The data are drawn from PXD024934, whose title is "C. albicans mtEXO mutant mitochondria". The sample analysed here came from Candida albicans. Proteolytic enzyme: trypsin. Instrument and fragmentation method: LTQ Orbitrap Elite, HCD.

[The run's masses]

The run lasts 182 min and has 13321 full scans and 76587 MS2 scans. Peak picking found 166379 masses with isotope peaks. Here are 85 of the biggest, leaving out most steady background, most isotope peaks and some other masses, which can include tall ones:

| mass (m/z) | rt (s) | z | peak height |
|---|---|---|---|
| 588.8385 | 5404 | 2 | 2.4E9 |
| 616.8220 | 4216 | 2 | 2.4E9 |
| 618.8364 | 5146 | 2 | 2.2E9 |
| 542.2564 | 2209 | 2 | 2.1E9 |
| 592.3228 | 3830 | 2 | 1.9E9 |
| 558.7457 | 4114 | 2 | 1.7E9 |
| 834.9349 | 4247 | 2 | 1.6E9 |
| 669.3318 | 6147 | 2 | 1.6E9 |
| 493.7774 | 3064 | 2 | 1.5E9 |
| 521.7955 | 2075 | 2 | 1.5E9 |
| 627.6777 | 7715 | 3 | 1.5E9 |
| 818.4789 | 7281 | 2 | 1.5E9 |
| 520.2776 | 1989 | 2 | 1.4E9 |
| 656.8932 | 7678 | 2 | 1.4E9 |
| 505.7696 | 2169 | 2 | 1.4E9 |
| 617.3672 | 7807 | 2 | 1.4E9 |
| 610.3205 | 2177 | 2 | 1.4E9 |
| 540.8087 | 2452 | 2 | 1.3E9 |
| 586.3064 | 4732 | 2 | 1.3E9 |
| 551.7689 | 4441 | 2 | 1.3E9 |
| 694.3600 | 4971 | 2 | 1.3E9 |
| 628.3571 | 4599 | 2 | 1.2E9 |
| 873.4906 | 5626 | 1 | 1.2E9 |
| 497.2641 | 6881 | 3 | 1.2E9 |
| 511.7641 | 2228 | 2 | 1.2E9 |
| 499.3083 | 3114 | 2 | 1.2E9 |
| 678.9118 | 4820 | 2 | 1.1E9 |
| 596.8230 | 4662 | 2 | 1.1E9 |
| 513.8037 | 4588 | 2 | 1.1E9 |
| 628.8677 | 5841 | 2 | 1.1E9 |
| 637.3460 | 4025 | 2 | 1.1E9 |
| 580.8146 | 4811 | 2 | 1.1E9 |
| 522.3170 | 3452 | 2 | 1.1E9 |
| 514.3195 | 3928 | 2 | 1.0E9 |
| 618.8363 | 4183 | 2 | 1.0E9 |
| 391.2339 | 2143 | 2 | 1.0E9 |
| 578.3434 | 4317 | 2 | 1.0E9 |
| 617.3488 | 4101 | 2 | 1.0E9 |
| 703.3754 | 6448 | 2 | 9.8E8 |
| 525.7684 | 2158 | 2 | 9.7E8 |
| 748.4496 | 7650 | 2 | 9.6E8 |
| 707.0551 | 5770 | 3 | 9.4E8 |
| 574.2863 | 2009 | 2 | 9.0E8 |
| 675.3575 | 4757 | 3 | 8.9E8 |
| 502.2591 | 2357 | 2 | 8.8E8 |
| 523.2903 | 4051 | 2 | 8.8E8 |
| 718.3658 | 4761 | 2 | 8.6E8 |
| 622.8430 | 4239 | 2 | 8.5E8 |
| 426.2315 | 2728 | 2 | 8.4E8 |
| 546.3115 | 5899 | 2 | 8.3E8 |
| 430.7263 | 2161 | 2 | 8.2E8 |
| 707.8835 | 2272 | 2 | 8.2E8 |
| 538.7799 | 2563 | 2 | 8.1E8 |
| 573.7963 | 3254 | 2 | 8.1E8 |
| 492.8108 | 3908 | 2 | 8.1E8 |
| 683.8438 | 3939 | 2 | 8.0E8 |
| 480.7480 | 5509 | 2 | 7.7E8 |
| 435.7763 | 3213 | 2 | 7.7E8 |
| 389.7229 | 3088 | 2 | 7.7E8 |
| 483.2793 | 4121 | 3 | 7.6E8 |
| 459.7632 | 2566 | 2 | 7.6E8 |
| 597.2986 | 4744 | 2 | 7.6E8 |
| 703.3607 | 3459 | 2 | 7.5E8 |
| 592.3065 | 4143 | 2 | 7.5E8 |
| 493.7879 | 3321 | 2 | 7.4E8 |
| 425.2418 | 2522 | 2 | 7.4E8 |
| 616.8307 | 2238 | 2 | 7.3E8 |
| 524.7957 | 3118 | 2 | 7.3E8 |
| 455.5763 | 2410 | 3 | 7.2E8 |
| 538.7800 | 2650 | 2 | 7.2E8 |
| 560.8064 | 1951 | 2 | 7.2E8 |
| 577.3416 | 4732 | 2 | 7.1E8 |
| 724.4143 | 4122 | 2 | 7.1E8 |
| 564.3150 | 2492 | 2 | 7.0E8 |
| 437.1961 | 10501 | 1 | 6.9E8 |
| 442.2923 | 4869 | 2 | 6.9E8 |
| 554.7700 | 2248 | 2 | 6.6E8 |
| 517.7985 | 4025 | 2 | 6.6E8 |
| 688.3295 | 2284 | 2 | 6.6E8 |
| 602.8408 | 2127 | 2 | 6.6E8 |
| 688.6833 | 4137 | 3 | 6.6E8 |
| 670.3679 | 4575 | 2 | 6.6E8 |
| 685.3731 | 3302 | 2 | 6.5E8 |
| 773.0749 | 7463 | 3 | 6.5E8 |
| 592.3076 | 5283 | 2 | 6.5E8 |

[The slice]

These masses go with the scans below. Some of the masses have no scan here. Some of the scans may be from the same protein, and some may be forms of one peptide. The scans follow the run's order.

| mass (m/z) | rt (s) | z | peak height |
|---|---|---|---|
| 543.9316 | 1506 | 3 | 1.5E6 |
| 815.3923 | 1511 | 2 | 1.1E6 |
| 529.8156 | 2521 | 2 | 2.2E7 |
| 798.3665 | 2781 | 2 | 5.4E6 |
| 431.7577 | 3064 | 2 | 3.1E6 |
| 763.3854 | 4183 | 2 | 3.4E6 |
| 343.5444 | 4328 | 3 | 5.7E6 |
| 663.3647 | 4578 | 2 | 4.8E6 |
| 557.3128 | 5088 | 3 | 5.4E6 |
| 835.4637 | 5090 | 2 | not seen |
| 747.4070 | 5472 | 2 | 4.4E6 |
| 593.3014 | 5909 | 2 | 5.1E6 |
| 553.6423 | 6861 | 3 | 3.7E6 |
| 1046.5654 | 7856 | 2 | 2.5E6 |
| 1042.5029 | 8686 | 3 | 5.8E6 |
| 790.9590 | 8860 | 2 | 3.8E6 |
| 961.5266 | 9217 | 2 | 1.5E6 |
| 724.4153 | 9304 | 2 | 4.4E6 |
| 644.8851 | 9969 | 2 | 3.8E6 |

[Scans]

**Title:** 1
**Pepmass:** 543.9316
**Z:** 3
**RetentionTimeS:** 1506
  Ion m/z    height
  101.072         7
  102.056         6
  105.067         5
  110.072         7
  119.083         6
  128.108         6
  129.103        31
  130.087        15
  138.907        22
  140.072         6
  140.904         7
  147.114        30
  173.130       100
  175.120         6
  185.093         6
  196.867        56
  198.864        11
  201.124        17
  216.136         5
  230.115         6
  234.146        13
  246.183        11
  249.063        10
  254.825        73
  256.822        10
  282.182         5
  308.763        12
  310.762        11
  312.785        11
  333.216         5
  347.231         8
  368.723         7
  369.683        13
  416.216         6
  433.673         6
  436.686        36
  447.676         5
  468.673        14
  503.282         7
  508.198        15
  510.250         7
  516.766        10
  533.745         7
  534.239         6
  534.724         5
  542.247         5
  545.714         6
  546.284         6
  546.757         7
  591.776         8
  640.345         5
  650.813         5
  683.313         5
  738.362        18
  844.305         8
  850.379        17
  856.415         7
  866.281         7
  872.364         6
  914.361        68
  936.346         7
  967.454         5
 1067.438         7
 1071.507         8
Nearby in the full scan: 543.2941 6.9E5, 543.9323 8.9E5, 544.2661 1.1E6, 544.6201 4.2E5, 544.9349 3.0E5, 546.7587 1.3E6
Proposed sequence: SIETQSQDTHQEVK
ID confidence: 99%
Source protein: Msu1p (MSU1, A0A1D8PI61)
Peak assignments:
173.13  a2
129.10  y1-18
147.11  y1
201.12  b2
130.09  y1-17
246.18  y2
1071.51  y9
591.78  y10-17^2+
856.42  y7
101.07  imm(Q)
110.07  imm(H)
503.28  y4
102.06  imm(E)
872.36  b8-17
967.45  y8-17
640.35  y5
542.25  b5-17
650.81  y11^2+

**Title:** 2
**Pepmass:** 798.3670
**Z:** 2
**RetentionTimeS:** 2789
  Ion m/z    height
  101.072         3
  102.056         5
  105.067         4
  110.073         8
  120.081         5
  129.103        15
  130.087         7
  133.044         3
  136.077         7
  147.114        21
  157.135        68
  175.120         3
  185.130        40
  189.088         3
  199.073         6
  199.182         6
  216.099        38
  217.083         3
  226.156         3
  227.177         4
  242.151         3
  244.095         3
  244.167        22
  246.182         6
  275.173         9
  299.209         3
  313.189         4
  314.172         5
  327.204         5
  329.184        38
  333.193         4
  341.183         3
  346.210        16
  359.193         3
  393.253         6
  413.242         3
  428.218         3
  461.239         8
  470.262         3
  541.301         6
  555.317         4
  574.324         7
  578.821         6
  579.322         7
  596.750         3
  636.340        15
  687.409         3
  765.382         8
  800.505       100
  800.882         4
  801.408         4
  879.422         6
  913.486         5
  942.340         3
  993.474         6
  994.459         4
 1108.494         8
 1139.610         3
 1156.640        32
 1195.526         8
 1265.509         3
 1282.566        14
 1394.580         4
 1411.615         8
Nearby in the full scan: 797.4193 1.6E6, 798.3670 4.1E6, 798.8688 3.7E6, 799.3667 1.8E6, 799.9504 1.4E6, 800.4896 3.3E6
Proposed sequence: AIESSDNNEGGEFVK
ID confidence: 99%
Source protein: Fgr44p (FGR44, Q5AND6)
Peak assignments:
157.14  a2
185.13  b2
147.11  y1
636.34  y6
129.10  y1-18
1282.57  y12
765.38  y7
1195.53  y11
1108.49  y10
1411.62  y13
130.09  y1-17
579.32  y5
246.18  y2
993.47  y9
393.25  y3
879.42  y8
314.17  b3
120.08  imm(F)
102.06  imm(E)
1394.58  y13-17
244.10  internal-EGG

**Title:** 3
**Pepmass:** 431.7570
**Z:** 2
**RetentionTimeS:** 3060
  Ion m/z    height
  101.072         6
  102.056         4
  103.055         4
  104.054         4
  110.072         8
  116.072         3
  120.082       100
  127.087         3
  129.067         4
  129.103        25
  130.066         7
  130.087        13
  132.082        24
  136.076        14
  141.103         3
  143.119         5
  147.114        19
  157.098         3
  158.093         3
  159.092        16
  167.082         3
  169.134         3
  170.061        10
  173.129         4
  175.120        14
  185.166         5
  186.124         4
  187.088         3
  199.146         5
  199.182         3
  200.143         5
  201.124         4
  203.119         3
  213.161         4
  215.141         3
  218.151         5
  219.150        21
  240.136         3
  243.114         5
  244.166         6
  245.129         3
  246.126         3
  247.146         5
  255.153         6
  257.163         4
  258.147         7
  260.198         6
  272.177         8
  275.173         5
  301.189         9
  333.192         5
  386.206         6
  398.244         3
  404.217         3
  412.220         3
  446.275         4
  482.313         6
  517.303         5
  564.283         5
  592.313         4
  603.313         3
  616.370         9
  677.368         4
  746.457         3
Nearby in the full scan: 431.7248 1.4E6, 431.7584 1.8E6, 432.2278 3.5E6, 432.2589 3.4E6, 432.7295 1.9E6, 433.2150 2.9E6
Proposed sequence: FVVLEQK
ID confidence: 99%
Source protein: Msu1p (MSU1, A0A1D8PI61)
Peak assignments:
120.08  imm(F)
129.10  y1-18
219.15  a2
147.11  y1
130.09  y1-17
616.37  y5
258.15  y2-17
101.07  imm(Q)
386.21  y3-18
247.15  b2
275.17  y2
517.30  y4
102.06  imm(E)
257.16  y2-18
404.22  y3

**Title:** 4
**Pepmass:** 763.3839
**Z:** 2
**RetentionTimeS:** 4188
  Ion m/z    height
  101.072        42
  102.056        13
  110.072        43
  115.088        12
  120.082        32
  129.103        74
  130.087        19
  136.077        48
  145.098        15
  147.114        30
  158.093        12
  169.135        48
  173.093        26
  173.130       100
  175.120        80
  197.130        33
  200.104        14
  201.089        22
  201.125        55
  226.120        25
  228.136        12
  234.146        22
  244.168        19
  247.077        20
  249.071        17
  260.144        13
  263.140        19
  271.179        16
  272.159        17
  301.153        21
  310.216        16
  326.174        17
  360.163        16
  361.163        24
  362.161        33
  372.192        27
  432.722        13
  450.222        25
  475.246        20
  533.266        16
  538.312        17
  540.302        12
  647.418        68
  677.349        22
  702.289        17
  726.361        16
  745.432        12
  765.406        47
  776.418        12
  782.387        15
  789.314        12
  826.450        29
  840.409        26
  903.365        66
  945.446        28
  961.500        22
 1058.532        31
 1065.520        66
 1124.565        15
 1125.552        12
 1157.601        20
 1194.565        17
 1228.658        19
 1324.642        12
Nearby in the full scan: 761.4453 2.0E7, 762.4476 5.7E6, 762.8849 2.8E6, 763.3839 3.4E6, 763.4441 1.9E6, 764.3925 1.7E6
Proposed sequence: SIAEYNAVNITDSK selected as M+1
ID confidence: 99%
Source protein: Enoyl-CoA hydratase (CAALFM_C306730WA, Q5ADL1)
Peak assignments:
173.13  a2
129.10  y1-18
201.13  b2
136.08  imm(Y)
147.11  y1
450.22  y4
677.35  y6
234.15  y2
961.50  y9
244.17  a3
130.09  y1-17
272.16  b3
1124.57  y10
102.06  imm(E)
776.42  y7
1324.64  y12

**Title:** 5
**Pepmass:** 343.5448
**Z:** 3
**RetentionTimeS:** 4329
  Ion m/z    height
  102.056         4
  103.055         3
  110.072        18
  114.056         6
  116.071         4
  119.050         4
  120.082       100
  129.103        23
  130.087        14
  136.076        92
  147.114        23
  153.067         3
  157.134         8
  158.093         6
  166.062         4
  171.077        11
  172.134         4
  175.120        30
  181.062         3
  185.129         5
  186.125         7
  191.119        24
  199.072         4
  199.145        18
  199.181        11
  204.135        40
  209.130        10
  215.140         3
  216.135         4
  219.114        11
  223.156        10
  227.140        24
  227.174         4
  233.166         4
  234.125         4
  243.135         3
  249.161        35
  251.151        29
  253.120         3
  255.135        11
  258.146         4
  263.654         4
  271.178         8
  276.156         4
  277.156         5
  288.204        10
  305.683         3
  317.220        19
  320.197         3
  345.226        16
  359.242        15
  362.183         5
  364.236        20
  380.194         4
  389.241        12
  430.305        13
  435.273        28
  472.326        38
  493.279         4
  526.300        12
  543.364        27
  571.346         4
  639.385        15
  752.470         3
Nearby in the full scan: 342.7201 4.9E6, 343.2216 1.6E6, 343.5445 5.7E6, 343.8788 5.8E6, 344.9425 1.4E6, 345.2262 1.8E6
Proposed sequence: LYILHLEK
ID confidence: 99%
Source protein: Fgr44p (FGR44, Q5AND6)
Peak assignments:
136.08  imm(Y)
249.16  a2
129.10  y1-18
147.11  y1
364.24  internal-ILH
110.07  imm(H)
639.39  y5
130.09  y1-17
526.30  y4
389.24  y3
277.16  b2
362.18  internal-HLE-18
263.65  y4^2+
276.16  y2
493.28  internal-LHLE
258.15  y2-18
380.19  internal-HLE
102.06  imm(E)
320.20  y5^2+
752.47  y6

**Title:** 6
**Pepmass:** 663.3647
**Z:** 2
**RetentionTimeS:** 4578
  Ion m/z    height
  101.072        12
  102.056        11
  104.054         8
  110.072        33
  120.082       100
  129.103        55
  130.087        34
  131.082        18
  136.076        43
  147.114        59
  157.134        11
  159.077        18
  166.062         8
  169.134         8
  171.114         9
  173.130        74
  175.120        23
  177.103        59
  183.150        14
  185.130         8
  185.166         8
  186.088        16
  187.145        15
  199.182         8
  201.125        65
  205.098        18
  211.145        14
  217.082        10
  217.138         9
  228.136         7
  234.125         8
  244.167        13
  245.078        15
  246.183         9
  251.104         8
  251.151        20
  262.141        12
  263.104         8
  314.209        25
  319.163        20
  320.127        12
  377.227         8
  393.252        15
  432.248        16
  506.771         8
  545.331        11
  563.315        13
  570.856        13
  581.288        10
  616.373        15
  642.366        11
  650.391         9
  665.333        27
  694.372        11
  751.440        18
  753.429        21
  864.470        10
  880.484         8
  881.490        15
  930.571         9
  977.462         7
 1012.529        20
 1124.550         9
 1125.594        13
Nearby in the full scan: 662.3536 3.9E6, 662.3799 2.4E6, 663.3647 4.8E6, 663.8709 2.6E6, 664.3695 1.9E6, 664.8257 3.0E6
Proposed sequence: SLLMQHALLGDK
ID confidence: 90%
Source protein: Enoyl-CoA hydratase (CAALFM_C306730WA, Q5ADL1)
Peak assignments:
173.13  a2
201.13  b2
147.11  y1
129.10  y1-18
130.09  y1-17
110.07  imm(H)
314.21  b3
753.43  y7
319.16  y3
1012.53  y9
432.25  y4
881.49  y8
616.37  y6
563.32  y10^2+
262.14  y2
101.07  imm(Q)
545.33  y5
864.47  y8-17
506.77  y9^2+
104.05  imm(M)

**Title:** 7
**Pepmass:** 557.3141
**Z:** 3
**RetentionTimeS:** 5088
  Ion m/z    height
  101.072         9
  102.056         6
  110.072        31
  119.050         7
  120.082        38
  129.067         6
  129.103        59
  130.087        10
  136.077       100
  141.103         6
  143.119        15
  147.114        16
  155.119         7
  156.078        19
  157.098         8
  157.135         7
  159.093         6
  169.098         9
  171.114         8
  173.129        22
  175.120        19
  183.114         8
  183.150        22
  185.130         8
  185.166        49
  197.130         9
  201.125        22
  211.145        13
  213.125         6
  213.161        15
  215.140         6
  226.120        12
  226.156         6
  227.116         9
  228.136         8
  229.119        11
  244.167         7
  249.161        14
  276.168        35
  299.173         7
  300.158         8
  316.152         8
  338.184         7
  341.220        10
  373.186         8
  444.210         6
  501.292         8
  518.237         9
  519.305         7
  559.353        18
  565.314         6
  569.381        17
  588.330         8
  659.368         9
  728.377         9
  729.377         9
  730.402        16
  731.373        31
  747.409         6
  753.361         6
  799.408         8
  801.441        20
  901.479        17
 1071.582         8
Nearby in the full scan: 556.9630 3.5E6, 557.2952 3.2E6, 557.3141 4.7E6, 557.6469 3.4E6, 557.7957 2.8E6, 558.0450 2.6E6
Proposed sequence: LVSDIAGLGIPDKDTR
ID confidence: 90%
Source protein: Msu1p (MSU1, A0A1D8PI61)
Peak assignments:
185.17  a2
276.17  y2
731.37  y6
175.12  y1
901.48  y8
213.16  b2
341.22  internal-GLGI
316.15  internal-SDI
228.14  internal-GLG
300.16  internal-DIA
1071.58  y10
373.19  y3-18
299.17  internal-AGLG

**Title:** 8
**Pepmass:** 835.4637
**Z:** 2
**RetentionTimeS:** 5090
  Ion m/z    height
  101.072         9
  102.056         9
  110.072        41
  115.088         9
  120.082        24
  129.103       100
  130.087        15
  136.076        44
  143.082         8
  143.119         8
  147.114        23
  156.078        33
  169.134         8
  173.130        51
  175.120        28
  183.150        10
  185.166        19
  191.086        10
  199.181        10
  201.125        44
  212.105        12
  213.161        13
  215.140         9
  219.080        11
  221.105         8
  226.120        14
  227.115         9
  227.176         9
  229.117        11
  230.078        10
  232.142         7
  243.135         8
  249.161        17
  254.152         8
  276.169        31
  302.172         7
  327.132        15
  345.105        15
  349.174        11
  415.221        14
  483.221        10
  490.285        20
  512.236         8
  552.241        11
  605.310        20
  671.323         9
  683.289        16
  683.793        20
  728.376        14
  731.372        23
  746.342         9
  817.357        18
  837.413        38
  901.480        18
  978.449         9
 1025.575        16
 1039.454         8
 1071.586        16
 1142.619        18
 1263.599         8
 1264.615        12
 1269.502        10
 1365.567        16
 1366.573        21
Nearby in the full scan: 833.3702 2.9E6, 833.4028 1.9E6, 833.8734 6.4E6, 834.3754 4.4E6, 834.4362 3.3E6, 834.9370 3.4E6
The same neutral mass as scan 7, at another charge and at about the same time. The peaks in common include scan 7's b2, y1, y2, y6, y8 and y10.
Proposed sequence: LVSDIAGLGIPDKDTR
ID confidence: 99%
Source protein: Msu1p (MSU1, A0A1D8PI61)
Peak assignments:
276.17  y2
175.12  y1
731.37  y6
185.17  a2
1142.62  y11
901.48  y8
1071.59  y10
415.22  b4
213.16  b2

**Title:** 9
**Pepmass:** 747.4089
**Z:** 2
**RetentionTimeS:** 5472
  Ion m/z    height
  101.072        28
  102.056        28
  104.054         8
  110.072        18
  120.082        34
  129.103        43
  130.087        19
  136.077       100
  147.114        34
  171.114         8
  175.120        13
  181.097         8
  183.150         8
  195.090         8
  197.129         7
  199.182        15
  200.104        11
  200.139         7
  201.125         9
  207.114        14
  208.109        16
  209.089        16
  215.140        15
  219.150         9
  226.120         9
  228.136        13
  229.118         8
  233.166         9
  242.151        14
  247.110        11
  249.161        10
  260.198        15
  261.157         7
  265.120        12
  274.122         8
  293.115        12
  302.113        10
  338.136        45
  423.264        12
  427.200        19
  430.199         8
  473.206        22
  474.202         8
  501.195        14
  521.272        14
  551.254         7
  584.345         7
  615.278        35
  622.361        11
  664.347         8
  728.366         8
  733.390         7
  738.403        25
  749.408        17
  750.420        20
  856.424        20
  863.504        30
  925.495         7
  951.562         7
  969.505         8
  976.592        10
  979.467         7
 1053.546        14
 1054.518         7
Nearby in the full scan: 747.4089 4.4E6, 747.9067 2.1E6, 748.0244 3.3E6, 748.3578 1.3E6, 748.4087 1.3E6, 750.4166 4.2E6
Proposed sequence: QPEYIIQAQYLK
ID confidence: 99%
Source protein: Fgr44p (FGR44, Q5AND6)
Peak assignments:
136.08  imm(Y)
338.14  b3-17
129.10  y1-18
147.11  y1
863.50  y7
101.07  a1
102.06  imm(E)
738.40  parent-18^2+
750.42  y6
130.09  y1-17
208.11  b2-18
260.20  y2
1053.55  b9-18
501.20  b4-17
242.15  internal-IQ
423.26  y3
293.12  internal-EY
265.12  internal-EY-28
200.10  internal-QA
622.36  y5
976.59  y8
226.12  b2
925.50  b8-18
733.39  y6-17
1054.52  b9-17

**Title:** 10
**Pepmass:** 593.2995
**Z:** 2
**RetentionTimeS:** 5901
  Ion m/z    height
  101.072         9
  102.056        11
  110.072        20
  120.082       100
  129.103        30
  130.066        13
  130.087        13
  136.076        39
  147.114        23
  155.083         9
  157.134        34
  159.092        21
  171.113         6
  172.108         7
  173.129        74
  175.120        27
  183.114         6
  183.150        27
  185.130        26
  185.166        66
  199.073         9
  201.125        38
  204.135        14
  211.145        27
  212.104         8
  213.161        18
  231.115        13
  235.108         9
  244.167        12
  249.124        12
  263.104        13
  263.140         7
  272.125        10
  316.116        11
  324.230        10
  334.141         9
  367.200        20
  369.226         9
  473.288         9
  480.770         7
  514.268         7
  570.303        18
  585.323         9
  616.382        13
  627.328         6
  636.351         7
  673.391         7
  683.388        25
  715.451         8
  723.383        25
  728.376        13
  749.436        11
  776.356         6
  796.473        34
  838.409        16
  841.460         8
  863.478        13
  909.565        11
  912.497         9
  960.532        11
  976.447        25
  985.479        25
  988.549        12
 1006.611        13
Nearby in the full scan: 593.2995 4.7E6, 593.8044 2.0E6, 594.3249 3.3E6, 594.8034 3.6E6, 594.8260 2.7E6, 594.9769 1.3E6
Proposed sequence: SIFDSYANLR
ID confidence: 99%
Source protein: Msu1p (MSU1, A0A1D8PI61)
Peak assignments:
120.08  imm(F)
173.13  a2
136.08  imm(Y)
201.13  b2
175.12  y1
985.48  y8
723.38  y6
838.41  y7
473.29  y4
636.35  y5
183.11  b2-18
Looks chimeric with: GDVALTAAYFR, 2+, precursor 592.31. Ions: b3 272.13, y5 627.33, y6 728.38, y7 841.46, y8 912.50

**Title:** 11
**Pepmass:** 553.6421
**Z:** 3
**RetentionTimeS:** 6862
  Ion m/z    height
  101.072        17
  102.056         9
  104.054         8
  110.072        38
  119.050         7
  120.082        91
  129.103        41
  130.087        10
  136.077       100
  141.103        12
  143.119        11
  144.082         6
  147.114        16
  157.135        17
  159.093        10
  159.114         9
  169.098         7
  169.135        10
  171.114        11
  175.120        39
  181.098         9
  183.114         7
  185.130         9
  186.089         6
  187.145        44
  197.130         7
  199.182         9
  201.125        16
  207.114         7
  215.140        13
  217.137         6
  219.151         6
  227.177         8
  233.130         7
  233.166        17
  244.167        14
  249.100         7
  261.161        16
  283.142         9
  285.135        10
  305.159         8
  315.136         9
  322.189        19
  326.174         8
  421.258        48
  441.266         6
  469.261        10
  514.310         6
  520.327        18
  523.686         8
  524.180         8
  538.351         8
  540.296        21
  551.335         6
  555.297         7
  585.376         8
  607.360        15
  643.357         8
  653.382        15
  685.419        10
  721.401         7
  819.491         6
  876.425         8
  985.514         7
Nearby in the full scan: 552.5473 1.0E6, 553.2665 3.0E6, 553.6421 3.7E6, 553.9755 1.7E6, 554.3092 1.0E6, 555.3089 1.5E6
Proposed sequence: AIFHALLGDNSVVFR
ID confidence: 99%
Source protein: Uncharacterized protein (SIP3, A0A1D8PD21)
Peak assignments:
120.08  imm(F)
421.26  y3
175.12  y1
110.07  imm(H)
540.30  b5
322.19  y2
520.33  y4
157.14  a2
653.38  b6
607.36  y5
469.26  b4
185.13  b2
876.43  y8-17
305.16  y2-17
721.40  y6
441.27  a4

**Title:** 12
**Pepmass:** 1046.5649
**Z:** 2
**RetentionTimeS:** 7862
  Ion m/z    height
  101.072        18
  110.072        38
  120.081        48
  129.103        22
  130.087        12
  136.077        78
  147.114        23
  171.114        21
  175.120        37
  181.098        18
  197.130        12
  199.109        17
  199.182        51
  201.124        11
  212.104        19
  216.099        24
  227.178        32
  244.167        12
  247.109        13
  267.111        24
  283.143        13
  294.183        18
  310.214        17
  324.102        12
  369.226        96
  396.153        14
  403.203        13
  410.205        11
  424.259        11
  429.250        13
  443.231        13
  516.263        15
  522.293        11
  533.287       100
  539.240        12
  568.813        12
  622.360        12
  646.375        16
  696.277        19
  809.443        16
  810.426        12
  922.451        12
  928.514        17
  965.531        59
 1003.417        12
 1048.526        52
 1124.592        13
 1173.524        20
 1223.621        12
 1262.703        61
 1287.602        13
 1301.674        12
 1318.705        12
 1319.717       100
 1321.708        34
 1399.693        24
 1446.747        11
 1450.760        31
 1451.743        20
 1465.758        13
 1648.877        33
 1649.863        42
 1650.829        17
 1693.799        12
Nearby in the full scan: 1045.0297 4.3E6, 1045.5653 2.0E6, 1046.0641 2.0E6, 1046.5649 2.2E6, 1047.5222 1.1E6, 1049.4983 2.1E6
Proposed sequence: LITNPTMGPTVGVYIPNFR selected as M+2
ID confidence: 99%
Source protein: Msu1p (MSU1, A0A1D8PI61)
Peak assignments:
1319.72  y12
533.29  y4
136.08  imm(Y)
1262.70  y11
965.53  y8
199.18  a2
120.08  imm(F)
175.12  y1
1648.88  y15
227.18  b2
1450.76  y13
216.10  internal-TN
171.11  internal-PT-28
212.10  internal-NP
181.10  internal-PT-18
199.11  internal-PT
310.21  b3-18
809.44  y6
646.38  y5
516.26  y4-17
622.36  b6-18
810.43  b8-18
424.26  b4-18
522.29  b5-17
201.12  internal-TV

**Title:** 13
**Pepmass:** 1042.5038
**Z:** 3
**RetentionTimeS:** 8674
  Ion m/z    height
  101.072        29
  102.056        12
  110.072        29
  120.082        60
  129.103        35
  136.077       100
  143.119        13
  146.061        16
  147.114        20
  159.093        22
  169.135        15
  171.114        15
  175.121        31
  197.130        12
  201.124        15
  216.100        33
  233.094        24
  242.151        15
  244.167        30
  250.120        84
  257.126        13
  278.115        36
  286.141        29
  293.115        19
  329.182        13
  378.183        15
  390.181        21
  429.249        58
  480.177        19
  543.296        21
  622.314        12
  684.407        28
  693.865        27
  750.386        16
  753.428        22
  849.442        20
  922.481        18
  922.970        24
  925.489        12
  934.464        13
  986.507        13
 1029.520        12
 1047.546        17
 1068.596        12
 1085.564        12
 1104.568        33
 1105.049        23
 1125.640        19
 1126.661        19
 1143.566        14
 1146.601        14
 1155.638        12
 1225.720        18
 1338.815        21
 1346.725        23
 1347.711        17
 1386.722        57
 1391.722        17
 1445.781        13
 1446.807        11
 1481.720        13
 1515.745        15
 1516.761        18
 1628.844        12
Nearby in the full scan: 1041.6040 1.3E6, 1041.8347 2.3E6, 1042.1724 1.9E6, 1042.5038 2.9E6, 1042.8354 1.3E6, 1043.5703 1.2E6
Proposed sequence: NYSDYEFFTISQIEPGFVHVQYTNPK selected as M+2
ID confidence: 98%
Source protein: Enoyl-CoA hydratase (CAALFM_C306730WA, Q5ADL1)
Peak assignments:
136.08  imm(Y)
250.12  a2
120.08  imm(F)
1386.72  y12
278.12  b2
129.10  y1-18
216.10  internal-SQ
244.17  y2
101.07  imm(Q)
110.07  imm(H)
693.87  y12^2+
543.30  y9^2+
147.11  y1
849.44  y7
480.18  b4
293.12  internal-YE
1516.76  y13 iso1
922.48  y16^2+
750.39  y6
242.15  internal-QI
201.12  internal-IS
1515.75  y13
986.51  y8
329.18  internal-ISQ
1628.84  y14
102.06  imm(E)
1029.52  y18^2+
1085.56  y9
622.31  y5

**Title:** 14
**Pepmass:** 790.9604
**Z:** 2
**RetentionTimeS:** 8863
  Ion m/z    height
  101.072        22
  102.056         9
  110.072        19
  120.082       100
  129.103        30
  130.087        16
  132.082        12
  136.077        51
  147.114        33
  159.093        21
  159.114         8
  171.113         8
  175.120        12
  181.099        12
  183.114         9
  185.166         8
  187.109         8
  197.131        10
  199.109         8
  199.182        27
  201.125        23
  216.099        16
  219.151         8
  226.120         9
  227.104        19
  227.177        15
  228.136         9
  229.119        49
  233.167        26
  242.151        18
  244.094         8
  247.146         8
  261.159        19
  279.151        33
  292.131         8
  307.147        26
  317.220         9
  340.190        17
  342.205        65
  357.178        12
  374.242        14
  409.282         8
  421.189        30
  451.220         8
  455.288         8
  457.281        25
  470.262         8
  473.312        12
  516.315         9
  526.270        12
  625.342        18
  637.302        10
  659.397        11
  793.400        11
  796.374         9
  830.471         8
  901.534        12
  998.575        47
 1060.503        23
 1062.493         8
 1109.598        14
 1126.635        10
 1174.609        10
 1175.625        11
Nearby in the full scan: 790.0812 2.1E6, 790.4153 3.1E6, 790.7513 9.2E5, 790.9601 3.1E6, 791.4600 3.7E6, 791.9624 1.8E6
Proposed sequence: LDLIQPEIWVLNK
ID confidence: 99%
Source protein: Aspartic endopeptidase (YPS7, Q5AH56)
Peak assignments:
342.21  b3
229.12  b2
998.58  y8
147.11  y1
129.10  y1-18
201.13  a2
101.07  imm(Q)
159.09  imm(W)
261.16  y2
625.34  internal-PEIWV
340.19  internal-PEI
130.09  y1-17
374.24  y3
1109.60  y9-17
526.27  internal-PEIW
473.31  y4
659.40  y5
1126.64  y9
102.06  imm(E)
455.29  b4
470.26  internal-DLIQ

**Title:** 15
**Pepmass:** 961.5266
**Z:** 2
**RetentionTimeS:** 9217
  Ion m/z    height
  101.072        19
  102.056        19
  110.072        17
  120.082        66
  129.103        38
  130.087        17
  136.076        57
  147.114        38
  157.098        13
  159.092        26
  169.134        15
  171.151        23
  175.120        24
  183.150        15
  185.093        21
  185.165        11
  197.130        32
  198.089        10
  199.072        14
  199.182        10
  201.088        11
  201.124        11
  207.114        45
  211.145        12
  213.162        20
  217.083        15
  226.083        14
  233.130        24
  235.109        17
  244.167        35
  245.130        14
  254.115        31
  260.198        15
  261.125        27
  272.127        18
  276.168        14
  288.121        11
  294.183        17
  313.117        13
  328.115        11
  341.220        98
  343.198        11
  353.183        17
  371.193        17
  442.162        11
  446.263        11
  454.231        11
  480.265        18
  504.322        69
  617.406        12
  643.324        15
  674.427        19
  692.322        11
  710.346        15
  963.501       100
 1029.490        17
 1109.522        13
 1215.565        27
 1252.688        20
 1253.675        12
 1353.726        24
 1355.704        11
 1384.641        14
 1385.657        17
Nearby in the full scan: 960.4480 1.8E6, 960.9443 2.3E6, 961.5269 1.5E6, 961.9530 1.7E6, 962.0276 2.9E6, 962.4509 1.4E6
Proposed sequence: VVPSSVTGYNMLGLPFLK
ID confidence: 90%
Source protein: Aspartic endopeptidase (YPS7, Q5AH56)
Peak assignments:
504.32  y4
120.08  imm(F)
136.08  imm(Y)
129.10  y1-18
147.11  y1
254.12  internal-PSS-18
1353.73  y12
171.15  a2
1252.69  y11
674.43  y6
272.13  internal-PSS
371.19  internal-VPSS
130.09  y1-17
260.20  y2
617.41  y5

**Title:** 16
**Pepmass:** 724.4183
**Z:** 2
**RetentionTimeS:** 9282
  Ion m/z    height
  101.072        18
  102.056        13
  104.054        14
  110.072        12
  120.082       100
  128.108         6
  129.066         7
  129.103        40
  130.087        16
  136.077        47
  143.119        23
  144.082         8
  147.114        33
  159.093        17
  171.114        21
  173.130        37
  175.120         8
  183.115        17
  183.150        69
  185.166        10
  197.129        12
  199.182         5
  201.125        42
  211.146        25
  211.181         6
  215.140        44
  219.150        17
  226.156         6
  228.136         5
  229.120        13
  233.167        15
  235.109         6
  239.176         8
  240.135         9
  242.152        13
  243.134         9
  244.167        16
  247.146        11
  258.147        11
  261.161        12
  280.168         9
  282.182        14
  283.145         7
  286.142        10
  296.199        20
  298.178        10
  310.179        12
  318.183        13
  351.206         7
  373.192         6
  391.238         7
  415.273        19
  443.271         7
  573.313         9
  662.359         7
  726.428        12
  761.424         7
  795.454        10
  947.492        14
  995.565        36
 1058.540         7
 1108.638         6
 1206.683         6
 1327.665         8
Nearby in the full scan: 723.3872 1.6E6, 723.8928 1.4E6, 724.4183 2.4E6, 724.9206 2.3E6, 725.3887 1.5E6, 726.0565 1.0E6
Proposed sequence: EIPISLMQLIYK
ID confidence: 99%
Source protein: Fe-S cluster assembly protein DRE2 (DRE2, Q5A218)
Peak assignments:
136.08  imm(Y)
215.14  a2
129.10  y1-18
995.57  y8
147.11  y1
101.07  imm(Q)
130.09  y1-17
104.05  imm(M)
102.06  a1
310.18  y2
795.45  y6
298.18  internal-PIS
243.13  b2
280.17  internal-PIS-18
1108.64  y9
373.19  internal-LMQ
Looks chimeric with: GISIQGEVGVDFPK, 2+, precursor 723.39. Ions: b2 171.11, y2 244.17, b3 258.15, y3 391.24, y6 662.36, y7 761.42, y9 947.49

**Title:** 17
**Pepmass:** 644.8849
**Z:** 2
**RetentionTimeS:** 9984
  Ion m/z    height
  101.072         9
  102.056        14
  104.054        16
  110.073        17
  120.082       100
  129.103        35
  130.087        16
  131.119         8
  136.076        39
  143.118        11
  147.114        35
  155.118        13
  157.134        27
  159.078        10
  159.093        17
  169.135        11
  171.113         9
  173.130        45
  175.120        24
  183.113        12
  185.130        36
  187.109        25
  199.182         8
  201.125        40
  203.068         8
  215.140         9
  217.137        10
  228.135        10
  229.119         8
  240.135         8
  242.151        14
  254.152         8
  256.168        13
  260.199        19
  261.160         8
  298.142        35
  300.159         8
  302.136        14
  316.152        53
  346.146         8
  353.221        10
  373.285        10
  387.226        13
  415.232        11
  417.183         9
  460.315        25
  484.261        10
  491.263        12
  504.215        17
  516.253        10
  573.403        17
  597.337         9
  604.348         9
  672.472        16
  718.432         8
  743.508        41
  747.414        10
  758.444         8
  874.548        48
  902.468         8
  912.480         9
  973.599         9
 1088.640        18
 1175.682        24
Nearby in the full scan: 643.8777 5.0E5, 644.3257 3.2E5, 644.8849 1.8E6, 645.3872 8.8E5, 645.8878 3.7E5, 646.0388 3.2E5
Proposed sequence: ISDVMAVLSLLK
ID confidence: 99%
Source protein: Msu1p (MSU1, A0A1D8PI61)
Peak assignments:
316.15  b3
874.55  y8
173.13  a2
743.51  y7
201.13  b2
147.11  y1
129.10  y1-18
298.14  b3-18
460.32  y4
1175.68  y11
260.20  y2
1088.64  y10
573.40  y5
672.47  y6
104.05  imm(M)
130.09  y1-17
302.14  internal-SDV
183.11  b2-18
143.12  internal-AV-28
373.29  y3
417.18  internal-DVMA
171.11  internal-AV
346.15  internal-DVM
203.07  internal-SD

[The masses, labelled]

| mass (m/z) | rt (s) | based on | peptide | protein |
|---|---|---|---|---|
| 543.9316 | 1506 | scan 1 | SIETQSQDTHQEVK | MSU1 |
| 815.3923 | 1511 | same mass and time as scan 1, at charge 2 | SIETQSQDTHQEVK | MSU1 |
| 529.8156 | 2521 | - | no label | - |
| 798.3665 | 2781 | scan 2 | AIESSDNNEGGEFVK | FGR44 |
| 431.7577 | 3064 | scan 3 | FVVLEQK | MSU1 |
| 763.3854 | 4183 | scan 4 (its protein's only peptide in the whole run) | SIAEYNAVNITDSK selected as M+1 | Enoyl-CoA hydratase (Q5ADL1) (rests on one peptide) |
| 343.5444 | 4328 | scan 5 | LYILHLEK | FGR44 |
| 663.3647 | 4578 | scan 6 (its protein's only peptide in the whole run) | SLLMQHALLGDK | Enoyl-CoA hydratase (Q5ADL1) (rests on one peptide) |
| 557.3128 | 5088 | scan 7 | LVSDIAGLGIPDKDTR | MSU1 |
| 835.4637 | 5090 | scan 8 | LVSDIAGLGIPDKDTR | MSU1 |
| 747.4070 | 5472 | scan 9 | QPEYIIQAQYLK | FGR44 |
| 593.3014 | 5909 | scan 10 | SIFDSYANLR | MSU1 |
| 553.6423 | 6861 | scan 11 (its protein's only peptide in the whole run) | AIFHALLGDNSVVFR | SIP3 (rests on one peptide) |
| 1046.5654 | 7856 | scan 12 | LITNPTMGPTVGVYIPNFR selected as M+2 | MSU1 |
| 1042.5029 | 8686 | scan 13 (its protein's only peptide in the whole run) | NYSDYEFFTISQIEPGFVHVQYTNPK selected as M+2 | Enoyl-CoA hydratase (Q5ADL1) (rests on one peptide) |
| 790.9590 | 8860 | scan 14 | LDLIQPEIWVLNK | YPS7 |
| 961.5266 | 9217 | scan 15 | VVPSSVTGYNMLGLPFLK | YPS7 |
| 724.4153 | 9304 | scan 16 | EIPISLMQLIYK | DRE2 |
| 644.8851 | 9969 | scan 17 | ISDVMAVLSLLK | MSU1 |

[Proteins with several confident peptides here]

- Scans 1, 3, 7, 8, 10, 12 and 17: 6 peptides of Msu1p (MSU1, A0A1D8PI61). These scans cover residues 73-86, 105-114, 248-254, 429-440, 715-730 and 1079-1097 of its 1146 residues.
- Scans 2, 5 and 9: 3 peptides of Fgr44p (FGR44, Q5AND6). These scans cover residues 35-42, 58-69 and 112-126 of its 410 residues.
- Scans 4, 6 and 13: 3 peptides of Enoyl-CoA hydratase (CAALFM_C306730WA, Q5ADL1). These scans cover residues 7-32, 175-186 and 249-262 of its 265 residues.
- Scans 14 and 15: 2 peptides of Aspartic endopeptidase (YPS7, Q5AH56). These scans cover residues 161-173 and 494-511 of its 701 residues.